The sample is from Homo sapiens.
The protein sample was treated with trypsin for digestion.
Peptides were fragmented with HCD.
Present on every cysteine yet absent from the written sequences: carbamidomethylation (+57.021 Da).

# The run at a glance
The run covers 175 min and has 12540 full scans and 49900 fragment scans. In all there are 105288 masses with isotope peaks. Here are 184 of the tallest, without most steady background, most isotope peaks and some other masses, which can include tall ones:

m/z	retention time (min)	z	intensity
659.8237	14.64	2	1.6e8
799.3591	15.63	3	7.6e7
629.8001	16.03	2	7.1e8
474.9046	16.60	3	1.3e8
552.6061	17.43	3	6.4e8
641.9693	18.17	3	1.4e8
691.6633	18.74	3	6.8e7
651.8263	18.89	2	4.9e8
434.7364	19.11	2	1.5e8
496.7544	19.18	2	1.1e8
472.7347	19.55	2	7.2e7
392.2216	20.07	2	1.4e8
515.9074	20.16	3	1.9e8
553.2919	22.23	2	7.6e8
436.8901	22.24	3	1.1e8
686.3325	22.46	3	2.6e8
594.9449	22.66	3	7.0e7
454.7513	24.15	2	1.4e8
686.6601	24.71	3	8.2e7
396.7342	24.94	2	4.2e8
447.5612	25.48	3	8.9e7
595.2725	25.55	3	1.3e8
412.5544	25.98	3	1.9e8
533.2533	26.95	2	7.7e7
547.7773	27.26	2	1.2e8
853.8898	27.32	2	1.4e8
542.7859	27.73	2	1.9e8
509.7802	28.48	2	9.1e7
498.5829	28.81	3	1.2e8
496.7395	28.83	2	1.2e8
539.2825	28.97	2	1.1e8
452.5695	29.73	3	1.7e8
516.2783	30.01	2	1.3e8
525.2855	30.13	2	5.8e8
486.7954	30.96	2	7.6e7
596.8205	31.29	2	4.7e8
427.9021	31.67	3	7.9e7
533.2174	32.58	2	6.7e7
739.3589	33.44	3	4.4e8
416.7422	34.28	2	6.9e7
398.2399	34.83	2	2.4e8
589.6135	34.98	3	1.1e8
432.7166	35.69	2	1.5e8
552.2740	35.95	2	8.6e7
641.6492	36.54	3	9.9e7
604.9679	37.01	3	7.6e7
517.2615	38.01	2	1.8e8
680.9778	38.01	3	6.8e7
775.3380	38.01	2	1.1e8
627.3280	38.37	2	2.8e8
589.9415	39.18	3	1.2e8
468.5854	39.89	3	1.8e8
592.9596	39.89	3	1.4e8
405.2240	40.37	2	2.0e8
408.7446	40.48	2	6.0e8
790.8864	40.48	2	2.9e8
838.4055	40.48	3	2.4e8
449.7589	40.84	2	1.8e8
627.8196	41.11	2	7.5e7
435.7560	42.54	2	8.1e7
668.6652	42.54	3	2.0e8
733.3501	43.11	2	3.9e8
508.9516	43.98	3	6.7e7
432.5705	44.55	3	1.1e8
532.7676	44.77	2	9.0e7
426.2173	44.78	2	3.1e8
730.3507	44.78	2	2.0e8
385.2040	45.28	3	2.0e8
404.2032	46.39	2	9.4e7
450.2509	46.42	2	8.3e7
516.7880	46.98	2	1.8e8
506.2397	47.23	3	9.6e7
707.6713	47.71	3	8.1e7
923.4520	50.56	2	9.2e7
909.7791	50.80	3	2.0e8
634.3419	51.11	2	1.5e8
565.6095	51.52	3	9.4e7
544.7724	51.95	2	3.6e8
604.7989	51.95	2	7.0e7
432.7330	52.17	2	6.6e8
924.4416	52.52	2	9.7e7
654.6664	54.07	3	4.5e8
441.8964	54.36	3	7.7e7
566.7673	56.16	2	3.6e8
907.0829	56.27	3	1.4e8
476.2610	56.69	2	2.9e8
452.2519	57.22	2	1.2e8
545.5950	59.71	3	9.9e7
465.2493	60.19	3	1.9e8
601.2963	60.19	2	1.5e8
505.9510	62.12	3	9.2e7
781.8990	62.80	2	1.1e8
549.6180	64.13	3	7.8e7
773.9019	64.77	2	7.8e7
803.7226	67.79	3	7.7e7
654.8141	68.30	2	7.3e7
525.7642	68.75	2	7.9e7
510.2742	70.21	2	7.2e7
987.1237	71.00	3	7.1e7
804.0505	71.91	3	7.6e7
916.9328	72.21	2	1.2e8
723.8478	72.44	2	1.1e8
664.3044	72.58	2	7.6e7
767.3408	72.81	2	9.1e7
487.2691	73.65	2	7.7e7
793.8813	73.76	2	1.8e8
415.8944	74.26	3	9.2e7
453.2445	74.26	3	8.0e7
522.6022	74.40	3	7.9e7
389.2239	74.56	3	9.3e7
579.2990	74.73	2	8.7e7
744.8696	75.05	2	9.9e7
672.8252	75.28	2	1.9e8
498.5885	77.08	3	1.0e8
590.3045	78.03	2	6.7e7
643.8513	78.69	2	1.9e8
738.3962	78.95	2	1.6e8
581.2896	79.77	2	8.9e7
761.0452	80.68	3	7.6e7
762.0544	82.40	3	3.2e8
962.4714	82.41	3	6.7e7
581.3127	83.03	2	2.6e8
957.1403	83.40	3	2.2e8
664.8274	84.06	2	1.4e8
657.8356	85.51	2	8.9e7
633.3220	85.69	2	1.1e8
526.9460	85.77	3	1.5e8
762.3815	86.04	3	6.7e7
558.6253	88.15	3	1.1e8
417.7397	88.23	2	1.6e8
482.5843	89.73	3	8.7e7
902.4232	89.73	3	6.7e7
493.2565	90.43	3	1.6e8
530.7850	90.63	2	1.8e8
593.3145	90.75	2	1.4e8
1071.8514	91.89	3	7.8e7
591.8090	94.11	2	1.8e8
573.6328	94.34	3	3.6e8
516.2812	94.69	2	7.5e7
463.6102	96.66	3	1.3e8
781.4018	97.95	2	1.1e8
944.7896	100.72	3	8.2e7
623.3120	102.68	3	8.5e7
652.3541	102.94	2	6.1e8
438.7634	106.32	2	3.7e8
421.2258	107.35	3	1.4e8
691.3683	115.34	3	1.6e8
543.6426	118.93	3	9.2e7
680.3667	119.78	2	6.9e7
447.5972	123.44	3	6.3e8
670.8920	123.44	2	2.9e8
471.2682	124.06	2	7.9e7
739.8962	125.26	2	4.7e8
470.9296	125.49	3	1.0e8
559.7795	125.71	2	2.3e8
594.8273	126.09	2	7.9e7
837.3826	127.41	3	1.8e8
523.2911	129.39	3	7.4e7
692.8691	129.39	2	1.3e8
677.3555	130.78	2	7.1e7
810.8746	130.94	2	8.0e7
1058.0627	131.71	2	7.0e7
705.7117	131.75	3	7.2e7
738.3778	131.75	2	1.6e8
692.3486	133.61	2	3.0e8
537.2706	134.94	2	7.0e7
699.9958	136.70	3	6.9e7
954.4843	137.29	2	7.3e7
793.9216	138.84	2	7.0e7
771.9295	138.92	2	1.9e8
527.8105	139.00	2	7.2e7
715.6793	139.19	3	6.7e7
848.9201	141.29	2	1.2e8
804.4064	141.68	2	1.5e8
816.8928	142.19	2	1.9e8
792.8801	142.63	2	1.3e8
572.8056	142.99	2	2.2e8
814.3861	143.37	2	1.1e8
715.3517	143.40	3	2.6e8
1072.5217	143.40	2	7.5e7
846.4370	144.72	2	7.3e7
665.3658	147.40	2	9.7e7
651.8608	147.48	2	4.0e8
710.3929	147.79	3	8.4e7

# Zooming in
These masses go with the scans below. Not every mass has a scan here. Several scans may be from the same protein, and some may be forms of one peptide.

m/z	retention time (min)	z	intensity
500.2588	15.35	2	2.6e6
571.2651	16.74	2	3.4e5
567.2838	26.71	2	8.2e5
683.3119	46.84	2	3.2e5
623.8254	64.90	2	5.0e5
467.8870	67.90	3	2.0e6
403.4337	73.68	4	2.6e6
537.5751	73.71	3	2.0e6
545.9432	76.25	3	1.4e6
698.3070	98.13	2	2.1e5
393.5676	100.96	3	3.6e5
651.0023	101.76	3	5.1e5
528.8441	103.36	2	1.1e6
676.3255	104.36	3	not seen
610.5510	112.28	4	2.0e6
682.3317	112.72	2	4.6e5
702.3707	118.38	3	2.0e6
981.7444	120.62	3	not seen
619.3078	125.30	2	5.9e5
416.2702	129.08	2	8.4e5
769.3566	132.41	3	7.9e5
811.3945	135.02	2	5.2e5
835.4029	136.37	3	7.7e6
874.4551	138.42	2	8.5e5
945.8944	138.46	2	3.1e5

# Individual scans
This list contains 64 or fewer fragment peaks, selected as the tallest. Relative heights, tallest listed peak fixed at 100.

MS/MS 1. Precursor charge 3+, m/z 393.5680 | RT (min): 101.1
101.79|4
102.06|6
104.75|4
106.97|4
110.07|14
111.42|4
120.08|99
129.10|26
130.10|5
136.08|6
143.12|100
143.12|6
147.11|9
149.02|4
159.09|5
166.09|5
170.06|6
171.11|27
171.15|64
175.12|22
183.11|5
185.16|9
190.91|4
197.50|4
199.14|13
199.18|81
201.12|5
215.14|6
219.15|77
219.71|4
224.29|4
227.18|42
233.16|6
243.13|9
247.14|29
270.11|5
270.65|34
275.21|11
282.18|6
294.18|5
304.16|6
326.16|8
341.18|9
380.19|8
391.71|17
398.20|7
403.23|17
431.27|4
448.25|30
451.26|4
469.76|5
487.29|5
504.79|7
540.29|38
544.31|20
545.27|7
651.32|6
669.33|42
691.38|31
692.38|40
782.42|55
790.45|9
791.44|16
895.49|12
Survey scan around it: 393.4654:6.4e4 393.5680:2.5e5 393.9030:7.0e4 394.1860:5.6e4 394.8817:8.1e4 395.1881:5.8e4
Possible identities:
  AVLLLEHVER (prob. 0.99)
Protein: Long-chain-fatty-acid--CoA ligase 6 (ACSL6, Q9UKU0)
Peak annotations:
mz,ion
143.12,a2
782.42,y6
669.33,y5
540.29,y4
270.65,y4++
448.25,y7++
171.11,b2
175.12,y1
391.71,y6++
403.23,y3
110.07,immonium H
895.49,y7
380.19,internal-LEH
326.16,y5-H2O++
504.79,y8++
102.06,immonium E
304.16,y2
651.32,y5-H2O

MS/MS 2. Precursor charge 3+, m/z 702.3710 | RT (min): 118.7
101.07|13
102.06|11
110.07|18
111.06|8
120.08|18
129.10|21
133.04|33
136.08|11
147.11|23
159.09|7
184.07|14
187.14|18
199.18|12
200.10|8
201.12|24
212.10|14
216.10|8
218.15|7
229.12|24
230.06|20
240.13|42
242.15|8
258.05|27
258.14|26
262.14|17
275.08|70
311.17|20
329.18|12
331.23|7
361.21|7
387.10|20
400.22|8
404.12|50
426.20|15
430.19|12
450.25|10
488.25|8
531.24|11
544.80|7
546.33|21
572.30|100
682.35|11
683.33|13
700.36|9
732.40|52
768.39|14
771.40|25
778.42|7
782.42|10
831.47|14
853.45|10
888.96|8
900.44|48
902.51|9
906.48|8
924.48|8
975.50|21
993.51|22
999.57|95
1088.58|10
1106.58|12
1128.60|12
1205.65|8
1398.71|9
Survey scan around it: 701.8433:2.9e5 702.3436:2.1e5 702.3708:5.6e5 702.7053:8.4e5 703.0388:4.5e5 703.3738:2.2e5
Possible identities:
  GSLAAVAHAQSLVEAQPNVDK (prob. 0.99)
Protein: 2-oxoglutarate dehydrogenase complex component E1 (OGDH, Q02218)
Peak annotations:
mz,ion
572.30,y5
900.44,y8
240.13,b3-H2O
258.14,b3
771.40,y7
229.12,internal-VE
201.12,internal-SL
147.11,y1
993.51,b11
129.10,y1-H2O
975.50,b11-H2O
311.17,b4-H2O
110.07,immonium H
262.14,y2
426.20,internal-EAQP
212.10,internal-PN
768.39,y14++
683.33,y6-NH3
101.07,immonium Q
1106.58,b12
329.18,b4
682.35,y6-H2O
102.06,immonium E
1088.58,b12-H2O
853.45,y16++
1398.71,y13
700.36,y6
216.10,internal-QS
242.15,internal-AAV
1205.65,b13
888.96,y17++
400.22,b5
924.48,y18++
488.25,b11-H2O++
200.10,internal-AQ
906.48,b10
361.21,y3
778.42,b9
544.80,b12-H2O++

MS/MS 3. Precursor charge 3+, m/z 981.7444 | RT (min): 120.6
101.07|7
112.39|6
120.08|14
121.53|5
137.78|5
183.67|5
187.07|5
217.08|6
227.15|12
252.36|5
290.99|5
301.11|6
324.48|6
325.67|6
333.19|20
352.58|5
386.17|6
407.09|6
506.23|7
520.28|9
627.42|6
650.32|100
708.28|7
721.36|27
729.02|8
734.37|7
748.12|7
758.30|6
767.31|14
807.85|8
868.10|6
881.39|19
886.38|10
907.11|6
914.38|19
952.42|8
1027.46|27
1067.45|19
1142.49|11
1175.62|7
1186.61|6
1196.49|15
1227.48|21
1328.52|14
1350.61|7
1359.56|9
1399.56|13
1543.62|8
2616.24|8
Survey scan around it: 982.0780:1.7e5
Possible identities: no reliable match

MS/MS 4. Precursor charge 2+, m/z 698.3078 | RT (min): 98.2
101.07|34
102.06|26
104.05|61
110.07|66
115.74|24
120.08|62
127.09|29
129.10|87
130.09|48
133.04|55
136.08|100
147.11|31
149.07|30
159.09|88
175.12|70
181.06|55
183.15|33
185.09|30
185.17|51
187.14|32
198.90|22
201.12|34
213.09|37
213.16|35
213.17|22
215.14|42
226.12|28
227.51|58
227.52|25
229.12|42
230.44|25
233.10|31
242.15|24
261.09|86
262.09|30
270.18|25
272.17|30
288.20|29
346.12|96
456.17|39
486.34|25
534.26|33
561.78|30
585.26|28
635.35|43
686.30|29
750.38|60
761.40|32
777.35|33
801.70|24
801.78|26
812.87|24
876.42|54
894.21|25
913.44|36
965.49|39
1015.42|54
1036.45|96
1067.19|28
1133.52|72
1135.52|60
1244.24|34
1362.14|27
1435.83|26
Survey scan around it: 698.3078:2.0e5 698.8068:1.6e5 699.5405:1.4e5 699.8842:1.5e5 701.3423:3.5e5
Possible identities:
  MEVCDDCVVLR (prob. 0.99)
Protein: MAP kinase-activating death domain protein (MADD, Q8WXG6)
Peak annotations:
mz,ion
1036.45,y8
261.09,b2
175.12,y1
104.05,immonium M
1135.52,y9
133.04,immonium C(cam)
876.42,y7
761.40,y6
233.10,a2
288.20,y2
102.06,immonium E
486.34,y4

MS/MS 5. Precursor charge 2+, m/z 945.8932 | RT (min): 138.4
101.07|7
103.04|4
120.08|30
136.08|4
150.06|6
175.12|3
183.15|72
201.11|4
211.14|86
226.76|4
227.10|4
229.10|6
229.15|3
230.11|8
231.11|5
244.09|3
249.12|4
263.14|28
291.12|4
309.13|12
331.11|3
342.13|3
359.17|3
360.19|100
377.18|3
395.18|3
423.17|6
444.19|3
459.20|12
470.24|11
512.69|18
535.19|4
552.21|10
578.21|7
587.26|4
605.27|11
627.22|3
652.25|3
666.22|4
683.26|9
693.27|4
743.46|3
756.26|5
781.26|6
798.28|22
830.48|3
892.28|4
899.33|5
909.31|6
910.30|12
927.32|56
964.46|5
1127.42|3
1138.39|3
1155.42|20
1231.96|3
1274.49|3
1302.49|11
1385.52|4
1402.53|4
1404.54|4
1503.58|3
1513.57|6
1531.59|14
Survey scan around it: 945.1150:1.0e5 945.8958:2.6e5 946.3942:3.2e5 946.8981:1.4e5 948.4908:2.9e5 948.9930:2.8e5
Possible identities:
  NGHNEMDEPMFTQPLM (prob. 0.99)
Protein: 2-oxoglutarate dehydrogenase complex component E1 (OGDH, Q02218)
Peak annotations:
mz,ion
360.19,y3
211.14,internal-PL
183.15,internal-PL-CO
927.32,b8
120.08,immonium F
263.14,y2
798.28,b7
1155.42,b10
512.69,b9++
1531.59,b13
309.13,b3
910.30,b8-NH3
1302.49,b11
470.24,y4-H2O
605.27,internal-PMFTQ
552.21,b5
683.26,b6
230.11,internal-TQ
101.07,immonium Q
578.21,b10++
423.17,b4
150.06,y1
1513.57,b13-H2O
909.31,b8-H2O
229.10,internal-PM
781.26,b7-NH3
231.11,internal-FT-H2O
964.46,y8
899.33,a8
291.12,b3-H2O
666.22,b6-NH3
227.10,internal-EP
535.19,b5-NH3
201.11,internal-PM-CO
693.27,b12-H2O++
249.12,internal-FT
1385.52,b12-H2O
1274.49,a11
1127.42,a10
377.18,internal-FTQ
342.13,internal-DEP
359.17,internal-FTQ-H2O
244.09,internal-NE
1138.39,b10-NH3
395.18,a4

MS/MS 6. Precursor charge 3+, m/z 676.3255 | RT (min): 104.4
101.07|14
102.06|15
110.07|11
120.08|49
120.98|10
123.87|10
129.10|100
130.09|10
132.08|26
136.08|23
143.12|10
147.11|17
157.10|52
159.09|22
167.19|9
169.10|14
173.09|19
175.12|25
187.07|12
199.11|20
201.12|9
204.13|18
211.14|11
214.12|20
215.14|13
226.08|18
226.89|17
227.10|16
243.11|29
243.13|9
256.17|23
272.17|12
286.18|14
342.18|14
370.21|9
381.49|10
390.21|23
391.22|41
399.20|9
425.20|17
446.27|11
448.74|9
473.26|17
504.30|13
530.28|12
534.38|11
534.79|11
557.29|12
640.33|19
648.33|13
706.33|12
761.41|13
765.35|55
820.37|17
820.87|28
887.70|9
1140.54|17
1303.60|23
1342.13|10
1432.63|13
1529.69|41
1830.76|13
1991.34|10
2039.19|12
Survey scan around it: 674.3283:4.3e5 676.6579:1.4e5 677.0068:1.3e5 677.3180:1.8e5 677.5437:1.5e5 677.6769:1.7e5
Possible identities:
  GVVNQPEYEEEISKYDK (prob. 0.99)
Protein: 2-oxoglutarate dehydrogenase complex component E1 (OGDH, Q02218)
Peak annotations:
mz,ion
129.10,a2
765.35,y12++
157.10,b2
1529.69,y12
820.87,y13-NH3++
136.08,immonium Y
256.17,b3
1303.60,y10
640.33,y5
425.20,y3
820.37,y13-H2O++
147.11,y1
1140.54,y9
102.06,immonium E
101.07,immonium Q
342.18,internal-VNQ
1432.63,y11
130.09,y1-NH3
370.21,b4

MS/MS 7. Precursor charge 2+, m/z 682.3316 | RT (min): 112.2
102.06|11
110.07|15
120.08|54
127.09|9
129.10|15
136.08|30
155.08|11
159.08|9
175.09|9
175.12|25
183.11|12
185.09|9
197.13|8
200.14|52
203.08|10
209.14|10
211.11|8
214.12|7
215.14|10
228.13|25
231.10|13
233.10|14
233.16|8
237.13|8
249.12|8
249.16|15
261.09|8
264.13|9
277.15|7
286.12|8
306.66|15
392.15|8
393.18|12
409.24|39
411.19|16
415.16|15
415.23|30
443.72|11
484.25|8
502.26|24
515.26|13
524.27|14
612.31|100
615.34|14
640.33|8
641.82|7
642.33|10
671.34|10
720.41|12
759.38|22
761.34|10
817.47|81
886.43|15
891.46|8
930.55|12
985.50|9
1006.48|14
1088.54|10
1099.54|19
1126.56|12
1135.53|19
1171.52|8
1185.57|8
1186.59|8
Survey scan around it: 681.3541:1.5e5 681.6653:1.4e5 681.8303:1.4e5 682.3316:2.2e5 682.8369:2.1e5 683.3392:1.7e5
Possible identities:
  NLEDFEISPNGK selected as M+1 (prob. 0.99)
Protein: NACHT and WD repeat domain-containing protein 2 (NWD2, Q9ULI1)
Peak annotations:
mz,ion
120.08,immonium F
200.14,a2
415.23,y4
228.13,b2
502.26,y5
1135.53,y10
129.10,y1-H2O
615.34,y6
1006.48,y9
102.06,immonium E
891.46,y8
211.11,b2-NH3
392.15,internal-EDF
484.25,y5-H2O

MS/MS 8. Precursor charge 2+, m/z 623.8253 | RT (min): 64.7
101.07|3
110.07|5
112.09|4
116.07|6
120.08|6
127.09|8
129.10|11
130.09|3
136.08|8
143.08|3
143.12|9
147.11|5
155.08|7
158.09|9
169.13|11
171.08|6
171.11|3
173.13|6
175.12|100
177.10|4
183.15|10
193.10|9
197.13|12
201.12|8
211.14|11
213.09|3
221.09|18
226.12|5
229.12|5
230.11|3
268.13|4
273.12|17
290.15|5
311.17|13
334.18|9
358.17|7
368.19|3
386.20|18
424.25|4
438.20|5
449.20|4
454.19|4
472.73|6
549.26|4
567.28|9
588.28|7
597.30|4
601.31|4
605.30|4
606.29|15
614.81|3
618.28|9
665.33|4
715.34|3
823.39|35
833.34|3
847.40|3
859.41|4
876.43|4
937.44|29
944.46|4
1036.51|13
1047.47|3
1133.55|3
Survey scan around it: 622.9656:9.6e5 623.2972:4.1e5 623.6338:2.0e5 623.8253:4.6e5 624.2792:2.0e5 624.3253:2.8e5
Possible identities:
  LPVNPEYSATR (prob. 0.99)
Protein: ARF GTPase-activating protein GIT1 (GIT1, Q9Y2X7)
Peak annotations:
mz,ion
175.12,y1
823.39,y7
937.44,y8
1036.51,y9
311.17,internal-PVN
197.13,internal-PV
169.13,internal-PV-CO
211.14,b2
183.15,a2
567.28,y10++
158.09,y1-NH3
136.08,immonium Y
290.15,y5-H2O++
424.25,b4
597.30,y5
112.09,immonium R-NH3
1133.55,y10

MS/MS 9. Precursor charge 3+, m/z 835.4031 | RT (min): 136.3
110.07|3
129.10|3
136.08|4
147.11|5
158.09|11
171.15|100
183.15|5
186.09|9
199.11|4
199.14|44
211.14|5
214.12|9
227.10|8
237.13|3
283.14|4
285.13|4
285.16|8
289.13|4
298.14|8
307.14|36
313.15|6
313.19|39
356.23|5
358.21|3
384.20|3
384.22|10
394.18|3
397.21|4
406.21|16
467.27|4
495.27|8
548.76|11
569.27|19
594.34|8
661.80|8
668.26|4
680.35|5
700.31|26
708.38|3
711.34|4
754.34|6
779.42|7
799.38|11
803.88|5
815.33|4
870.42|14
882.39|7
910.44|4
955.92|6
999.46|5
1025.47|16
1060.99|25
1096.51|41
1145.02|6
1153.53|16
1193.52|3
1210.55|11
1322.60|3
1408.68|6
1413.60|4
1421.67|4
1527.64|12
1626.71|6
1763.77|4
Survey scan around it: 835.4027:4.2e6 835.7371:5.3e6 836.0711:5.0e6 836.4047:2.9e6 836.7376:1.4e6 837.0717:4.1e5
Possible identities:
  VVNAPIFHVNSDDPEAVMYVCK (prob. 0.99)
Protein: 2-oxoglutarate dehydrogenase complex component E1 (OGDH, Q02218)
Peak annotations:
mz,ion
171.15,a2
199.14,b2
1096.51,y9
313.19,b3
307.14,y2
700.31,y5
1060.99,y18++
569.27,y4
1153.53,y20++
406.21,y3
870.42,y7
1527.64,y13
548.76,y9++
799.38,y6
158.09,internal-NA-CO
384.22,b4
186.09,internal-NA
214.12,internal-VN
285.16,internal-VNA
227.10,internal-PE
594.34,internal-PIFHV
298.14,internal-PEA
495.27,internal-PIFH
882.39,y15++
1626.71,y14
1408.68,b13
955.92,y16++
1145.02,y20-NH3++
211.14,internal-PI
356.23,a4
999.46,y8
147.11,y1
183.15,internal-PI-CO
285.13,internal-FH
1763.77,y15
1413.60,y12
289.13,y2-H2O
283.14,internal-NAP
136.08,immonium Y
199.11,internal-PE-CO
397.21,internal-PEAV
708.38,internal-PIFHVN
129.10,y1-H2O
394.18,internal-VMY
358.21,internal-PIF
110.07,immonium H
384.20,internal-FHV
237.13,internal-HV
1193.52,y10-H2O

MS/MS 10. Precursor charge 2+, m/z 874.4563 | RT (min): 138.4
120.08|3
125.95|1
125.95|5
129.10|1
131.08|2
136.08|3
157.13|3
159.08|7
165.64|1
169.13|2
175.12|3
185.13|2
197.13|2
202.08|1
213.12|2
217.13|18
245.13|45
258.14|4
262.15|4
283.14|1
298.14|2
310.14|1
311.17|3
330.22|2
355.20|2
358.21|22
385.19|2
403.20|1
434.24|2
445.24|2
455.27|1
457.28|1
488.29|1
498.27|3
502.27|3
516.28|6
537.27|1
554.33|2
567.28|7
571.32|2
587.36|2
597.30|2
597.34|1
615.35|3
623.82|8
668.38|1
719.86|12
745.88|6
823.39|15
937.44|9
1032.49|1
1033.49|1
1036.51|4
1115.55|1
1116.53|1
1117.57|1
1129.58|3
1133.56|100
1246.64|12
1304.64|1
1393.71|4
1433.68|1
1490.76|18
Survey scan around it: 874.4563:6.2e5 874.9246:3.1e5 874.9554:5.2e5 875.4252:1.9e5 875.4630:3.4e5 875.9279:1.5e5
Compared with scan 8, the neutral mass is about 501.26 Da heavier. Recurring here: scan 8's y1, y5, y7, y8, y9, y10 and y10++.
Possible identities:
  SAVPFLPVNPEYSATR (prob. 0.99)
Protein: ARF GTPase-activating protein GIT1 (GIT1, Q9Y2X7)
Peak annotations:
mz,ion
1133.56,y10
245.13,internal-PF
358.21,internal-PFL
217.13,internal-PF-CO
1490.76,y13
823.39,y7
1246.64,y11
937.44,y8
623.82,y11++
159.08,b2
567.28,y10++
745.88,y13++
1393.71,y12
1036.51,y9
258.14,b3
615.35,b6
120.08,immonium F
175.12,y1
311.17,internal-PVN
502.27,b5
136.08,immonium Y
197.13,internal-VP
355.20,b4
587.36,a6
169.13,internal-VP-CO
554.33,internal-PFLPV
597.30,y5
131.08,a2
434.24,y4
455.27,internal-PFLP
537.27,internal-PVNPE
597.34,b6-H2O
1116.53,y10-NH3
457.28,internal-VPFL
668.38,internal-PFLPVN
1115.55,y10-H2O

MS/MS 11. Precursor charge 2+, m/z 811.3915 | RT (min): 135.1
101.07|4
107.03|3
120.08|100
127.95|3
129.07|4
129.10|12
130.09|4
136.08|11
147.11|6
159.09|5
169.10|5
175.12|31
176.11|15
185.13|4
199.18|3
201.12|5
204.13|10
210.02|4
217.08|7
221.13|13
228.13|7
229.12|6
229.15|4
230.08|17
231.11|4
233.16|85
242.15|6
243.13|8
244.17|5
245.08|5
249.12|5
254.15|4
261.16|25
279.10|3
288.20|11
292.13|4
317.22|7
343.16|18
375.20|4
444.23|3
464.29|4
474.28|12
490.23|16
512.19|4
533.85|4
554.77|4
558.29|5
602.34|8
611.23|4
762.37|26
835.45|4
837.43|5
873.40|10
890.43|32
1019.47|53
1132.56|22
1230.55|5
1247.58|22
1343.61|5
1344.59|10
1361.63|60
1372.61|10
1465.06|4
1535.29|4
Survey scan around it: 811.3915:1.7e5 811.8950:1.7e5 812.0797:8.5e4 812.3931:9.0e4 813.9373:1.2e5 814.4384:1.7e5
Possible identities:
  FINDLEQCQWIR (prob. 0.99)
Protein: 2-oxoglutarate dehydrogenase complex component E1 (OGDH, Q02218)
Peak annotations:
mz,ion
120.08,immonium F
233.16,a2
1361.63,y10
1019.47,y7
890.43,y6
175.12,y1
762.37,y5
261.16,b2
1247.58,y9
1132.56,y8
343.16,internal-IND
230.08,internal-ND
490.23,b4
474.28,y3
288.20,y2
1344.59,y10-NH3
873.40,y6-NH3
602.34,y4
243.13,internal-LE
228.13,internal-IN
229.12,internal-DL
1230.55,y9-NH3
159.09,immonium W
201.12,internal-DL-CO
1343.61,y10-H2O
375.20,b3
101.07,immonium Q

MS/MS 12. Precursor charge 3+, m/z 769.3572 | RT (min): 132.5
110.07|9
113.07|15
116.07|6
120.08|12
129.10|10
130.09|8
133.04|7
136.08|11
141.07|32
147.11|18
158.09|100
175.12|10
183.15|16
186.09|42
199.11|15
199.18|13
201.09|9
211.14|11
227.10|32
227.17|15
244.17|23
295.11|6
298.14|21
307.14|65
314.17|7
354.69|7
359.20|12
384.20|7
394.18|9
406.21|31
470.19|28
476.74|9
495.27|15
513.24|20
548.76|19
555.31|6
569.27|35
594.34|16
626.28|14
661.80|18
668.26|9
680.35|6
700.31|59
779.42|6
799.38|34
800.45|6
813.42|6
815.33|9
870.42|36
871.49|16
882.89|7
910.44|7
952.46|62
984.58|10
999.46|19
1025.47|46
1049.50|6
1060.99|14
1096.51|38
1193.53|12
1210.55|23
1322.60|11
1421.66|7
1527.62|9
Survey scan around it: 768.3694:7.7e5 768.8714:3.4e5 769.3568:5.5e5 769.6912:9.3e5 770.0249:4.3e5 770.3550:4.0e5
Against scan 9, this peptide measures about 198.14 Da lighter. Shared peaks include scan 9's y4, y5, y6, y7, y8, y9, y9++ and y18++. Shifted by that mass: that scan's b4 to 186.09 (b2 here), b13 to 1210.55 (b11 here).
Possible identities:
  NAPIFHVNSDDPEAVMYVCK (prob. 0.99)
Protein: 2-oxoglutarate dehydrogenase complex component E1 (OGDH, Q02218)
Peak annotations:
mz,ion
158.09,a2
307.14,y2
700.31,y5
186.09,b2
1096.51,y9
870.42,y7
569.27,y4
799.38,y6
227.10,internal-PE
406.21,y3
1210.55,b11
298.14,internal-PEA
999.46,y8
548.76,y9++
147.11,y1
594.34,internal-PIFHV
183.15,internal-PI-CO
495.27,internal-PIFH
199.11,internal-PE-CO
1060.99,y18++
120.08,immonium F
1193.53,b11-NH3
136.08,immonium Y
211.14,internal-PI
129.10,y1-H2O
110.07,immonium H
201.09,internal-EA
394.18,internal-VMY
130.09,y1-NH3
384.20,internal-FHV
133.04,immonium C(cam)
295.11,internal-MY
779.42,b7
680.35,b6

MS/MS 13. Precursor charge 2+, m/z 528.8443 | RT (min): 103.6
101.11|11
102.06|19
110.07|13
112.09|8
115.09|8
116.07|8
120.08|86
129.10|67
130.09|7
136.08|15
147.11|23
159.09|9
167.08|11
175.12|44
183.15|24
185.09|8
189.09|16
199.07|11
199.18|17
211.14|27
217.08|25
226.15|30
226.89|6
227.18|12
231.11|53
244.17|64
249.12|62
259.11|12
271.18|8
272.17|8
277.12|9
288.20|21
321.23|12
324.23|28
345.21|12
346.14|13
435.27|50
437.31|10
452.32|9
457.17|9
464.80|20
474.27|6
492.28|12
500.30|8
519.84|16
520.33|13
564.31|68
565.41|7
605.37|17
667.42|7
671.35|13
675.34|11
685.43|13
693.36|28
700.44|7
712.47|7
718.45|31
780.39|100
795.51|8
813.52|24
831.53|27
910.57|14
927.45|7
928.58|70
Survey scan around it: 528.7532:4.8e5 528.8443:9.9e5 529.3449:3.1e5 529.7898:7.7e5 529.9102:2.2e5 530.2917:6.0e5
Possible identities:
  KPLIIFTPK (prob. 0.99)
Protein: 2-oxoglutarate dehydrogenase complex component E1 (OGDH, Q02218) (or a close relative)
Peak annotations:
mz,ion
120.08,immonium F
928.58,y8
129.10,y1-H2O
244.17,y2
718.45,y6
226.15,b2
324.23,internal-PLI
831.53,y7
813.52,b7
147.11,y1
464.80,y8++
605.37,y5
519.84,parent-H2O++
910.57,b8
520.33,parent-NH3++
685.43,internal-PLIIFT
345.21,y3
321.23,b3-H2O
492.28,y4
101.11,a1
437.31,internal-PLII
452.32,b4
795.51,b7-H2O
712.47,b6
565.41,b5
700.44,y6-H2O
130.09,y1-NH3
474.27,y4-H2O

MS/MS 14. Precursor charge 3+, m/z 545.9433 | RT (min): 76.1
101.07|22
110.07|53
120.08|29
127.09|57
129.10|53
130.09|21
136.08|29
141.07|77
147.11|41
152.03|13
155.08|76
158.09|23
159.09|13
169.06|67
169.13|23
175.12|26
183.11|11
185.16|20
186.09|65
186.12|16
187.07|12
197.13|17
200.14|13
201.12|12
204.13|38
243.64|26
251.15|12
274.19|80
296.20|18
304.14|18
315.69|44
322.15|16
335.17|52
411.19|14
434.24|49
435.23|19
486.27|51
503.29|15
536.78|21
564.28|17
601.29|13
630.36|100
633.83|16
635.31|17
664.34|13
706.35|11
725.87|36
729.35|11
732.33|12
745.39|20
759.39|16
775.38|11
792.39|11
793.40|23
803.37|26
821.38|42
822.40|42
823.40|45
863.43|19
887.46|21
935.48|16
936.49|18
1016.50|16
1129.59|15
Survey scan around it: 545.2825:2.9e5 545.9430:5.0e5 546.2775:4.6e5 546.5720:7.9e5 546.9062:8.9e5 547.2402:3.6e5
Possible identities:
  ANPSHLEAADPVVMGK (prob. 0.99)
Protein: 2-oxoglutarate dehydrogenase complex component E1 (OGDH, Q02218)
Peak annotations:
mz,ion
630.36,y6
169.06,b2-NH3
186.09,b2
110.07,immonium H
129.10,y1-H2O
335.17,y3
434.24,y4
315.69,y6++
147.11,y1
204.13,y2
725.87,y14++
803.37,b8-NH3
158.09,a2
130.09,y1-NH3
887.46,y9
745.39,y7
435.23,y9-H2O++
296.20,internal-PVV
304.14,internal-PSH-H2O
635.31,internal-PSHLEA
564.28,internal-PSHLE
186.12,y2-H2O
322.15,internal-PSH
633.83,y12++
1016.50,y10
1129.59,y11
732.33,b7-NH3

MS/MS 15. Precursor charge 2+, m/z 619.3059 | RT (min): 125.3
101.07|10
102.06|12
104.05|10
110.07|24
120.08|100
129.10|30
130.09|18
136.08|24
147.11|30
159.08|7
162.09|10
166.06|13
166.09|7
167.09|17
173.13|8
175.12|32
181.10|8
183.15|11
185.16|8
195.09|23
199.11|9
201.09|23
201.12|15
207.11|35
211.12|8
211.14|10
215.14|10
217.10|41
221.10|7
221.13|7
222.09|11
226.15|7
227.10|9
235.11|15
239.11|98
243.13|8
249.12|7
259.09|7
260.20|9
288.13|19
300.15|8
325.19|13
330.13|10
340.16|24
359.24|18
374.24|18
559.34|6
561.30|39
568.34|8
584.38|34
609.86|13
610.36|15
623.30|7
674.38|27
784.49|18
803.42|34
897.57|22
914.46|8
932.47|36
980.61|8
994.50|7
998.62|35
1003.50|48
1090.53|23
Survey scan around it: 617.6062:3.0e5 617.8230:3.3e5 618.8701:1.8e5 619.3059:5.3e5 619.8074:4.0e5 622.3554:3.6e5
Possible identities:
  FSAEEISDAIR (prob. 0.99)
Protein: Cytoplasmic dynein 1 heavy chain 1 (DYNC1H1, Q14204)
Peak annotations:
mz,ion
120.08,immonium F
1003.50,y9
217.10,b2-H2O
561.30,y5
932.47,y8
207.11,a2
803.42,y7
175.12,y1
674.38,y6
1090.53,y10
288.13,b3-H2O
359.24,y3
235.11,b2
102.06,immonium E
330.13,internal-AEE
914.46,y8-H2O
300.15,internal-DAI

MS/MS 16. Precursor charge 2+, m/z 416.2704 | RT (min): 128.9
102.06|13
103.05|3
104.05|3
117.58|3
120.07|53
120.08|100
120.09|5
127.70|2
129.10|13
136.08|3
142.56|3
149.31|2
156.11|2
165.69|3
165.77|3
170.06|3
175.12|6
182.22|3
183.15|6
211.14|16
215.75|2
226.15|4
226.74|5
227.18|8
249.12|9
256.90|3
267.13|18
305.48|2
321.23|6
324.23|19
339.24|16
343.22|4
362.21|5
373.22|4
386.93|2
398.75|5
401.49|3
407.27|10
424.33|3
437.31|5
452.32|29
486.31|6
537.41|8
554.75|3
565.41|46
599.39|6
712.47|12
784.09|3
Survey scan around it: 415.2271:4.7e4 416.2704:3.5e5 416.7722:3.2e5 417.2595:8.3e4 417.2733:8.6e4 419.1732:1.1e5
Relative to scan 13, this peptide measures about 225.15 Da lighter. Shared peaks include scan 13's b2, b4, b5 and b6. Shifted by that mass: scan 13's y3 to 120.07 (y1 here), y4 to 267.13 (y2 here).
Possible identities:
  KPLIIFT (prob. 0.95)
Protein: 2-oxoglutarate dehydrogenase complex component E1 (OGDH, Q02218) (or a close relative)
Peak annotations:
mz,ion
120.08,immonium F
120.07,y1
565.41,b5
452.32,b4
324.23,internal-PLI
267.13,y2
211.14,internal-PL
339.24,b3
102.06,y1-H2O
712.47,b6
407.27,parent-H2O++
249.12,y2-H2O
537.41,a5
227.18,internal-LI
321.23,b3-H2O
183.15,internal-PL-CO
437.31,internal-PLII
362.21,y3-H2O
226.15,b2
424.33,a4

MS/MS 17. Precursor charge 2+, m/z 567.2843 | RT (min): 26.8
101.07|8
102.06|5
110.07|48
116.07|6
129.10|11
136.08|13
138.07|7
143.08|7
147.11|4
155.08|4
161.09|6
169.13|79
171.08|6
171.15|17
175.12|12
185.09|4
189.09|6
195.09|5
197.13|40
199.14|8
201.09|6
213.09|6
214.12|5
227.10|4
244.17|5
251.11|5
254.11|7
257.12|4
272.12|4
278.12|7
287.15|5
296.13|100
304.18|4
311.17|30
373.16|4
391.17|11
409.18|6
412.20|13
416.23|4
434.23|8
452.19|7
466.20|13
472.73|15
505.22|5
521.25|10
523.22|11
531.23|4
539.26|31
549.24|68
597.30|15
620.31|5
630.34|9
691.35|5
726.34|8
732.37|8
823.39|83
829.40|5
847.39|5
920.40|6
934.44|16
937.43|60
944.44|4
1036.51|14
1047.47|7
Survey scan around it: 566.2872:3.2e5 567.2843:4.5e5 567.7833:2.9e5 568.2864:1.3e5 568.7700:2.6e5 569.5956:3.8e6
Compared with scan 8, the neutral mass is about 113.08 Da lighter. Shared peaks include scan 8's y1, y5, y7, y8 and y9. Shifted by that mass: that scan's b4 to 311.17 (b3 here).
Possible identities:
  PVNPEYSATR (prob. 0.99)
Protein: ARF GTPase-activating protein GIT1 (GIT1, Q9Y2X7)
Peak annotations:
mz,ion
823.39,y7
169.13,a2
937.43,y8
197.13,b2
311.17,b3
597.30,y5
1036.51,y9
412.20,y7++
136.08,immonium Y
175.12,y1
726.34,y6
434.23,y4
920.40,y8-NH3
102.06,immonium E
214.12,internal-VN
227.10,internal-PE
416.23,y4-H2O

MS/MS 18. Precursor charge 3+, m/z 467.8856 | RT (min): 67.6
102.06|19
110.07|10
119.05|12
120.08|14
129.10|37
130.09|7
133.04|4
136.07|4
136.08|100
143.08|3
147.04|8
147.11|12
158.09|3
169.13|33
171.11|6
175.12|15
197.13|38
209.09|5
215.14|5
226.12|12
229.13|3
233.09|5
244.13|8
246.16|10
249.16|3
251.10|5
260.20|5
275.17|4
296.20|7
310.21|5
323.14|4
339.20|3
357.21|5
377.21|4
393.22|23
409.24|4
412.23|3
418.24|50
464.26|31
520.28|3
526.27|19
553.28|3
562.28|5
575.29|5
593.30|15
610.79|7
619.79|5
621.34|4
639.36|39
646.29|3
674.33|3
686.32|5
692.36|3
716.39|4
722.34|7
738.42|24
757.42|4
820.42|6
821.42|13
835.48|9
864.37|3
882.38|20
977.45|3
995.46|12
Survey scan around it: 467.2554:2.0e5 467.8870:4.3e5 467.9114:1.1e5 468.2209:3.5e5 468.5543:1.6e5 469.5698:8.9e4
Possible identities:
  YDKICEEAFAR (prob. 0.99)
Protein: 2-oxoglutarate dehydrogenase complex component E1 (OGDH, Q02218)
Peak annotations:
mz,ion
136.08,immonium Y
464.26,y4
393.22,y3
882.38,y7
102.06,immonium E
175.12,y1
593.30,y5
120.08,immonium F
995.46,y8
246.16,y2
610.79,y10-H2O++
722.34,y6
357.21,internal-DKI
251.10,a2
575.29,y5-H2O
619.79,y10++
562.28,y9++
133.04,immonium C(cam)
158.09,y1-NH3
977.45,y8-H2O
520.28,b4
553.28,y9-H2O++
229.13,y2-NH3
864.37,y7-H2O

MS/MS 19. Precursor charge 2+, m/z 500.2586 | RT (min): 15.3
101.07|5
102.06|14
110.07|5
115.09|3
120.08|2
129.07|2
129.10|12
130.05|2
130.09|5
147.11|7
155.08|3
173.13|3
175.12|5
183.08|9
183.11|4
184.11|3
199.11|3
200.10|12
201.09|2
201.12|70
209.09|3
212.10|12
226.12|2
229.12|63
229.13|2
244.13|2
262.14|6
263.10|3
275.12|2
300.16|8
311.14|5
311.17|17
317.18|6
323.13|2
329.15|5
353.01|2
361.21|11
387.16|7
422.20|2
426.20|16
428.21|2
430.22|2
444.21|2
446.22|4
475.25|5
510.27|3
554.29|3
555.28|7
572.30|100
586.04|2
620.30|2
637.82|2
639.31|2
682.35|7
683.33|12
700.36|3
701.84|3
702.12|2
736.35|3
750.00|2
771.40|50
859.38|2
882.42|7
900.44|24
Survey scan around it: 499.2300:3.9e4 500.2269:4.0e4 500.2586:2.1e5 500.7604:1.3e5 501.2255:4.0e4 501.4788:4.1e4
Relative to scan 2, this peptide measures about 1105.59 Da lighter. Recurring here: scan 2's y1, y2, y3, y5, y6, y7 and y8.
Possible identities:
  VEAQPNVDK (prob. 0.99)
Protein: 2-oxoglutarate dehydrogenase complex component E1 (OGDH, Q02218)
Peak annotations:
mz,ion
572.30,y5
201.12,a2
229.12,b2
771.40,y7
900.44,y8
311.17,internal-PNV
426.20,internal-EAQP
102.06,immonium E
212.10,internal-PN
200.10,internal-AQ
129.10,y1-H2O
683.33,y6-NH3
361.21,y3
183.08,internal-EA-H2O
300.16,b3
555.28,y5-NH3
882.42,y8-H2O
682.35,y6-H2O
147.11,y1
262.14,y2
101.07,immonium Q
130.09,y1-NH3
311.14,internal-EAQ-H2O
329.15,internal-EAQ
475.25,y4
554.29,y5-H2O
184.11,internal-PN-CO
700.36,y6
201.09,internal-EA
244.13,y2-H2O
639.31,b6
428.21,b4
226.12,internal-QP

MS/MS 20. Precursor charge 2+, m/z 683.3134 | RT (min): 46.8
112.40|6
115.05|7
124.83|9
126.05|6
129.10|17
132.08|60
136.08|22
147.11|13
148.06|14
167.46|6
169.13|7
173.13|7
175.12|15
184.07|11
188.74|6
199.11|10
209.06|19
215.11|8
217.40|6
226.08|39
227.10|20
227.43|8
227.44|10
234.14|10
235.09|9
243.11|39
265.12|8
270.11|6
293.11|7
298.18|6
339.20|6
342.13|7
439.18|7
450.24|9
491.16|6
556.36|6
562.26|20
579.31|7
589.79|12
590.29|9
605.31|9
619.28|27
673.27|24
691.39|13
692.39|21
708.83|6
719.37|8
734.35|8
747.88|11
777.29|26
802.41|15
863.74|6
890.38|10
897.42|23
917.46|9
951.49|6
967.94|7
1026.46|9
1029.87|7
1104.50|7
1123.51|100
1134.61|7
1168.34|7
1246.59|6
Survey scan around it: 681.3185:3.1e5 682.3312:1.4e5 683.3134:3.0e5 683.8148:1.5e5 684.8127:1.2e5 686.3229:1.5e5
Possible identities:
  NQPEYEEEISK (prob. 0.99)
Protein: 2-oxoglutarate dehydrogenase complex component E1 (OGDH, Q02218)
Peak annotations:
mz,ion
1123.51,y9
226.08,b2-NH3
243.11,b2
777.29,internal-PEYEEE
897.42,y7
136.08,immonium Y
562.26,y9++
129.10,y1-H2O
147.11,y1
234.14,y2
605.31,y5
1026.46,y8
215.11,a2
734.35,y6

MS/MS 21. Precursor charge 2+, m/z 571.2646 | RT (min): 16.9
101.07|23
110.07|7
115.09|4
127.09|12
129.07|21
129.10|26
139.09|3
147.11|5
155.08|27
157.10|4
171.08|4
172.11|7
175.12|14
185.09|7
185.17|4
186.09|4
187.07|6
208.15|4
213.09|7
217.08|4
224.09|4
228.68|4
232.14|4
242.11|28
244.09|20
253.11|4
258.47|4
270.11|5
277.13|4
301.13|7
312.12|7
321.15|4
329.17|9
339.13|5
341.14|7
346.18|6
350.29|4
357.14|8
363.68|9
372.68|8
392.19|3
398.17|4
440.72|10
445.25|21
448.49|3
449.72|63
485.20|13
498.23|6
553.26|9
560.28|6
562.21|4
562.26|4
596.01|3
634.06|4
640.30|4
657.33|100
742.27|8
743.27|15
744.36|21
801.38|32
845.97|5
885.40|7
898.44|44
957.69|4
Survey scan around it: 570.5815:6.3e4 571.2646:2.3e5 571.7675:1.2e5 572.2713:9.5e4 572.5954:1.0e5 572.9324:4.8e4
Possible identities:
  GADPGSPDVNGR (prob. 0.99)
Protein: ARF GTPase-activating protein GIT1 (GIT1, Q9Y2X7)
Peak annotations:
mz,ion
657.33,y6
449.72,y9++
898.44,y9
801.38,y8
242.11,internal-PGS
155.08,internal-PG
101.07,a2
129.07,b2
445.25,y4
744.36,y7
244.09,b3
175.12,y1
485.20,b6
127.09,internal-PG-CO
440.72,y9-H2O++
363.68,y7-H2O++
553.26,internal-PGSPDV
329.17,y6++
357.14,internal-DPGS
372.68,y7++
213.09,internal-DP
341.14,b4
185.09,internal-SP
187.07,internal-AD
346.18,y3
498.23,y10-H2O++
560.28,y5
270.11,internal-DPG
157.10,internal-SP-CO
640.30,y6-NH3
232.14,y2
398.17,b5
562.26,parent-H2O++
392.19,y8-H2O++

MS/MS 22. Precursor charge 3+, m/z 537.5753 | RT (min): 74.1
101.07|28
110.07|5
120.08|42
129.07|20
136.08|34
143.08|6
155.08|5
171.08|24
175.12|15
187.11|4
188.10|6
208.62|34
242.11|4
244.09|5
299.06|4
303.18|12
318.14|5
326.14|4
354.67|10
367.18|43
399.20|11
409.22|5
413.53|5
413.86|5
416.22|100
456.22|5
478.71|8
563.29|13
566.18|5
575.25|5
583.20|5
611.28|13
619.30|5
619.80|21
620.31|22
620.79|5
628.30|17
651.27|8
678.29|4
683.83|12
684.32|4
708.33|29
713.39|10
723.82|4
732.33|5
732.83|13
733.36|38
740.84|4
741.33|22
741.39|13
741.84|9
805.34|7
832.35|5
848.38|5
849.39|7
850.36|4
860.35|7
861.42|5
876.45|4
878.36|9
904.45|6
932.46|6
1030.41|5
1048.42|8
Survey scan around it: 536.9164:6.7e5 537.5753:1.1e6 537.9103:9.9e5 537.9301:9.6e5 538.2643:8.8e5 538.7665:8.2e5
Possible identities:
  QDLSEAM(ox)SMGELQR (prob. 0.90)
Protein: ADP-ribosylation factor-like protein 10 (ARL10, Q8N8L6)
Peak annotations:
mz,ion
367.18,y6++
733.36,y6
101.07,a1
175.12,y1
732.83,y13-H2O++
303.18,y2
878.36,b8
860.35,b8-H2O
244.09,b2
575.25,y10-H2O++
684.32,y12++
850.36,a8
Another precursor seems to contribute: ERPSSAIYPSDSFR [z=3] - y3 409.22, y5 611.28, b6 628.30, y6 708.33, b7 741.39, b8 904.45

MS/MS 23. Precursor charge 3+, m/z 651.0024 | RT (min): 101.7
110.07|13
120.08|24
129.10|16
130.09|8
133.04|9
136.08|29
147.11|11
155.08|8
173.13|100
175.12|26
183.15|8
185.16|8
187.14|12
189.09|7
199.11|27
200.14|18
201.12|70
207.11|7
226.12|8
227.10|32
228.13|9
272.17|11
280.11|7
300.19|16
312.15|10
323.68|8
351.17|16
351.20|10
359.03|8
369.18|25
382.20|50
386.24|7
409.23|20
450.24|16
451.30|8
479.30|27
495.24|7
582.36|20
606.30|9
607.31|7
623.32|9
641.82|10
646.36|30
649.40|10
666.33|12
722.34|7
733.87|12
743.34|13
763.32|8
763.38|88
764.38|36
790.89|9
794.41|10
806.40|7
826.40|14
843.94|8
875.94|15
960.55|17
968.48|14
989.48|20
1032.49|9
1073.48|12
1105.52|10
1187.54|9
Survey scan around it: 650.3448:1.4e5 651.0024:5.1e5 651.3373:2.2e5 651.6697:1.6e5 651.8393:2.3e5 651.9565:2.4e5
Possible identities:
  SLVANPSHLEAADPVVM(ox)GK (prob. 0.99)
Protein: 2-oxoglutarate dehydrogenase complex component E1 (OGDH, Q02218)
Peak annotations:
mz,ion
173.13,a2
201.12,b2
646.36,y6
582.36,y6-CH4SO
300.19,b3
129.10,y1-H2O
450.24,y4
351.17,y3
875.94,y17++
826.40,y16++
110.07,immonium H
733.87,y14++
147.11,y1
312.15,internal-DPV
794.41,y16-CH4SO++
641.82,y12++
790.89,y15++
1032.49,y10
323.68,y6++
843.94,y17-CH4SO++
130.09,y1-NH3
386.24,y4-CH4SO

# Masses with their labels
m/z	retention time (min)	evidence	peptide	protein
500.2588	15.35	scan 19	VEAQPNVDK	OGDH
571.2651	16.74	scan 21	GADPGSPDVNGR	GIT1
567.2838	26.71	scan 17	PVNPEYSATR	GIT1
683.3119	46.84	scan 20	NQPEYEEEISK	OGDH
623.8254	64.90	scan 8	LPVNPEYSATR	GIT1
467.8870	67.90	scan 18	YDKICEEAFAR	OGDH
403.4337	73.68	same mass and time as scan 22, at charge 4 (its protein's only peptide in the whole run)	QDLSEAM(ox)SMGELQR	ARL10 (rests on one peptide)
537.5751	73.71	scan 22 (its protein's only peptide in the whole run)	QDLSEAM(ox)SMGELQR	ARL10 (rests on one peptide)
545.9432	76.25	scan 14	ANPSHLEAADPVVMGK	OGDH
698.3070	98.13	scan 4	MEVCDDCVVLR	MADD
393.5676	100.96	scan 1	AVLLLEHVER	ACSL6
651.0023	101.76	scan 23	SLVANPSHLEAADPVVM(ox)GK	OGDH
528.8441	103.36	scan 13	KPLIIFTPK	OGDH (or a close relative)
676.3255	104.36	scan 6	GVVNQPEYEEEISKYDK	OGDH
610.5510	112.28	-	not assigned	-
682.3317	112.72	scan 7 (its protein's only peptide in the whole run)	NLEDFEISPNGK selected as M+1	NWD2 (rests on one peptide)
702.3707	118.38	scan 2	GSLAAVAHAQSLVEAQPNVDK	OGDH
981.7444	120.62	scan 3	not assigned	-
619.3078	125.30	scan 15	FSAEEISDAIR	DYNC1H1
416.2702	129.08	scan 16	KPLIIFT	OGDH (or a close relative)
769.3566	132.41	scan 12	NAPIFHVNSDDPEAVMYVCK	OGDH
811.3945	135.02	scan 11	FINDLEQCQWIR	OGDH
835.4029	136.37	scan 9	VVNAPIFHVNSDDPEAVMYVCK	OGDH
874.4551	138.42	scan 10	SAVPFLPVNPEYSATR	GIT1
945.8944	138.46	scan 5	NGHNEMDEPMFTQPLM	OGDH

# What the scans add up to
- Scans 2, 5, 6, 9, 11, 12, 13, 14, 16, 18, 19, 20 and 23: 13 peptides of 2-oxoglutarate dehydrogenase complex component E1 (OGDH, Q02218). These scans cover residues 102-122, 224-235, 369-387, 467-488, 511-526, 548-572 and 852-860 of its 1023 residues. 2 of the peptides could also come from a close relative.
- Scans 8, 10, 17 and 21: 4 peptides of ARF GTPase-activating protein GIT1 (GIT1, Q9Y2X7). These scans cover residues 190-201 and 310-325 of its 761 residues.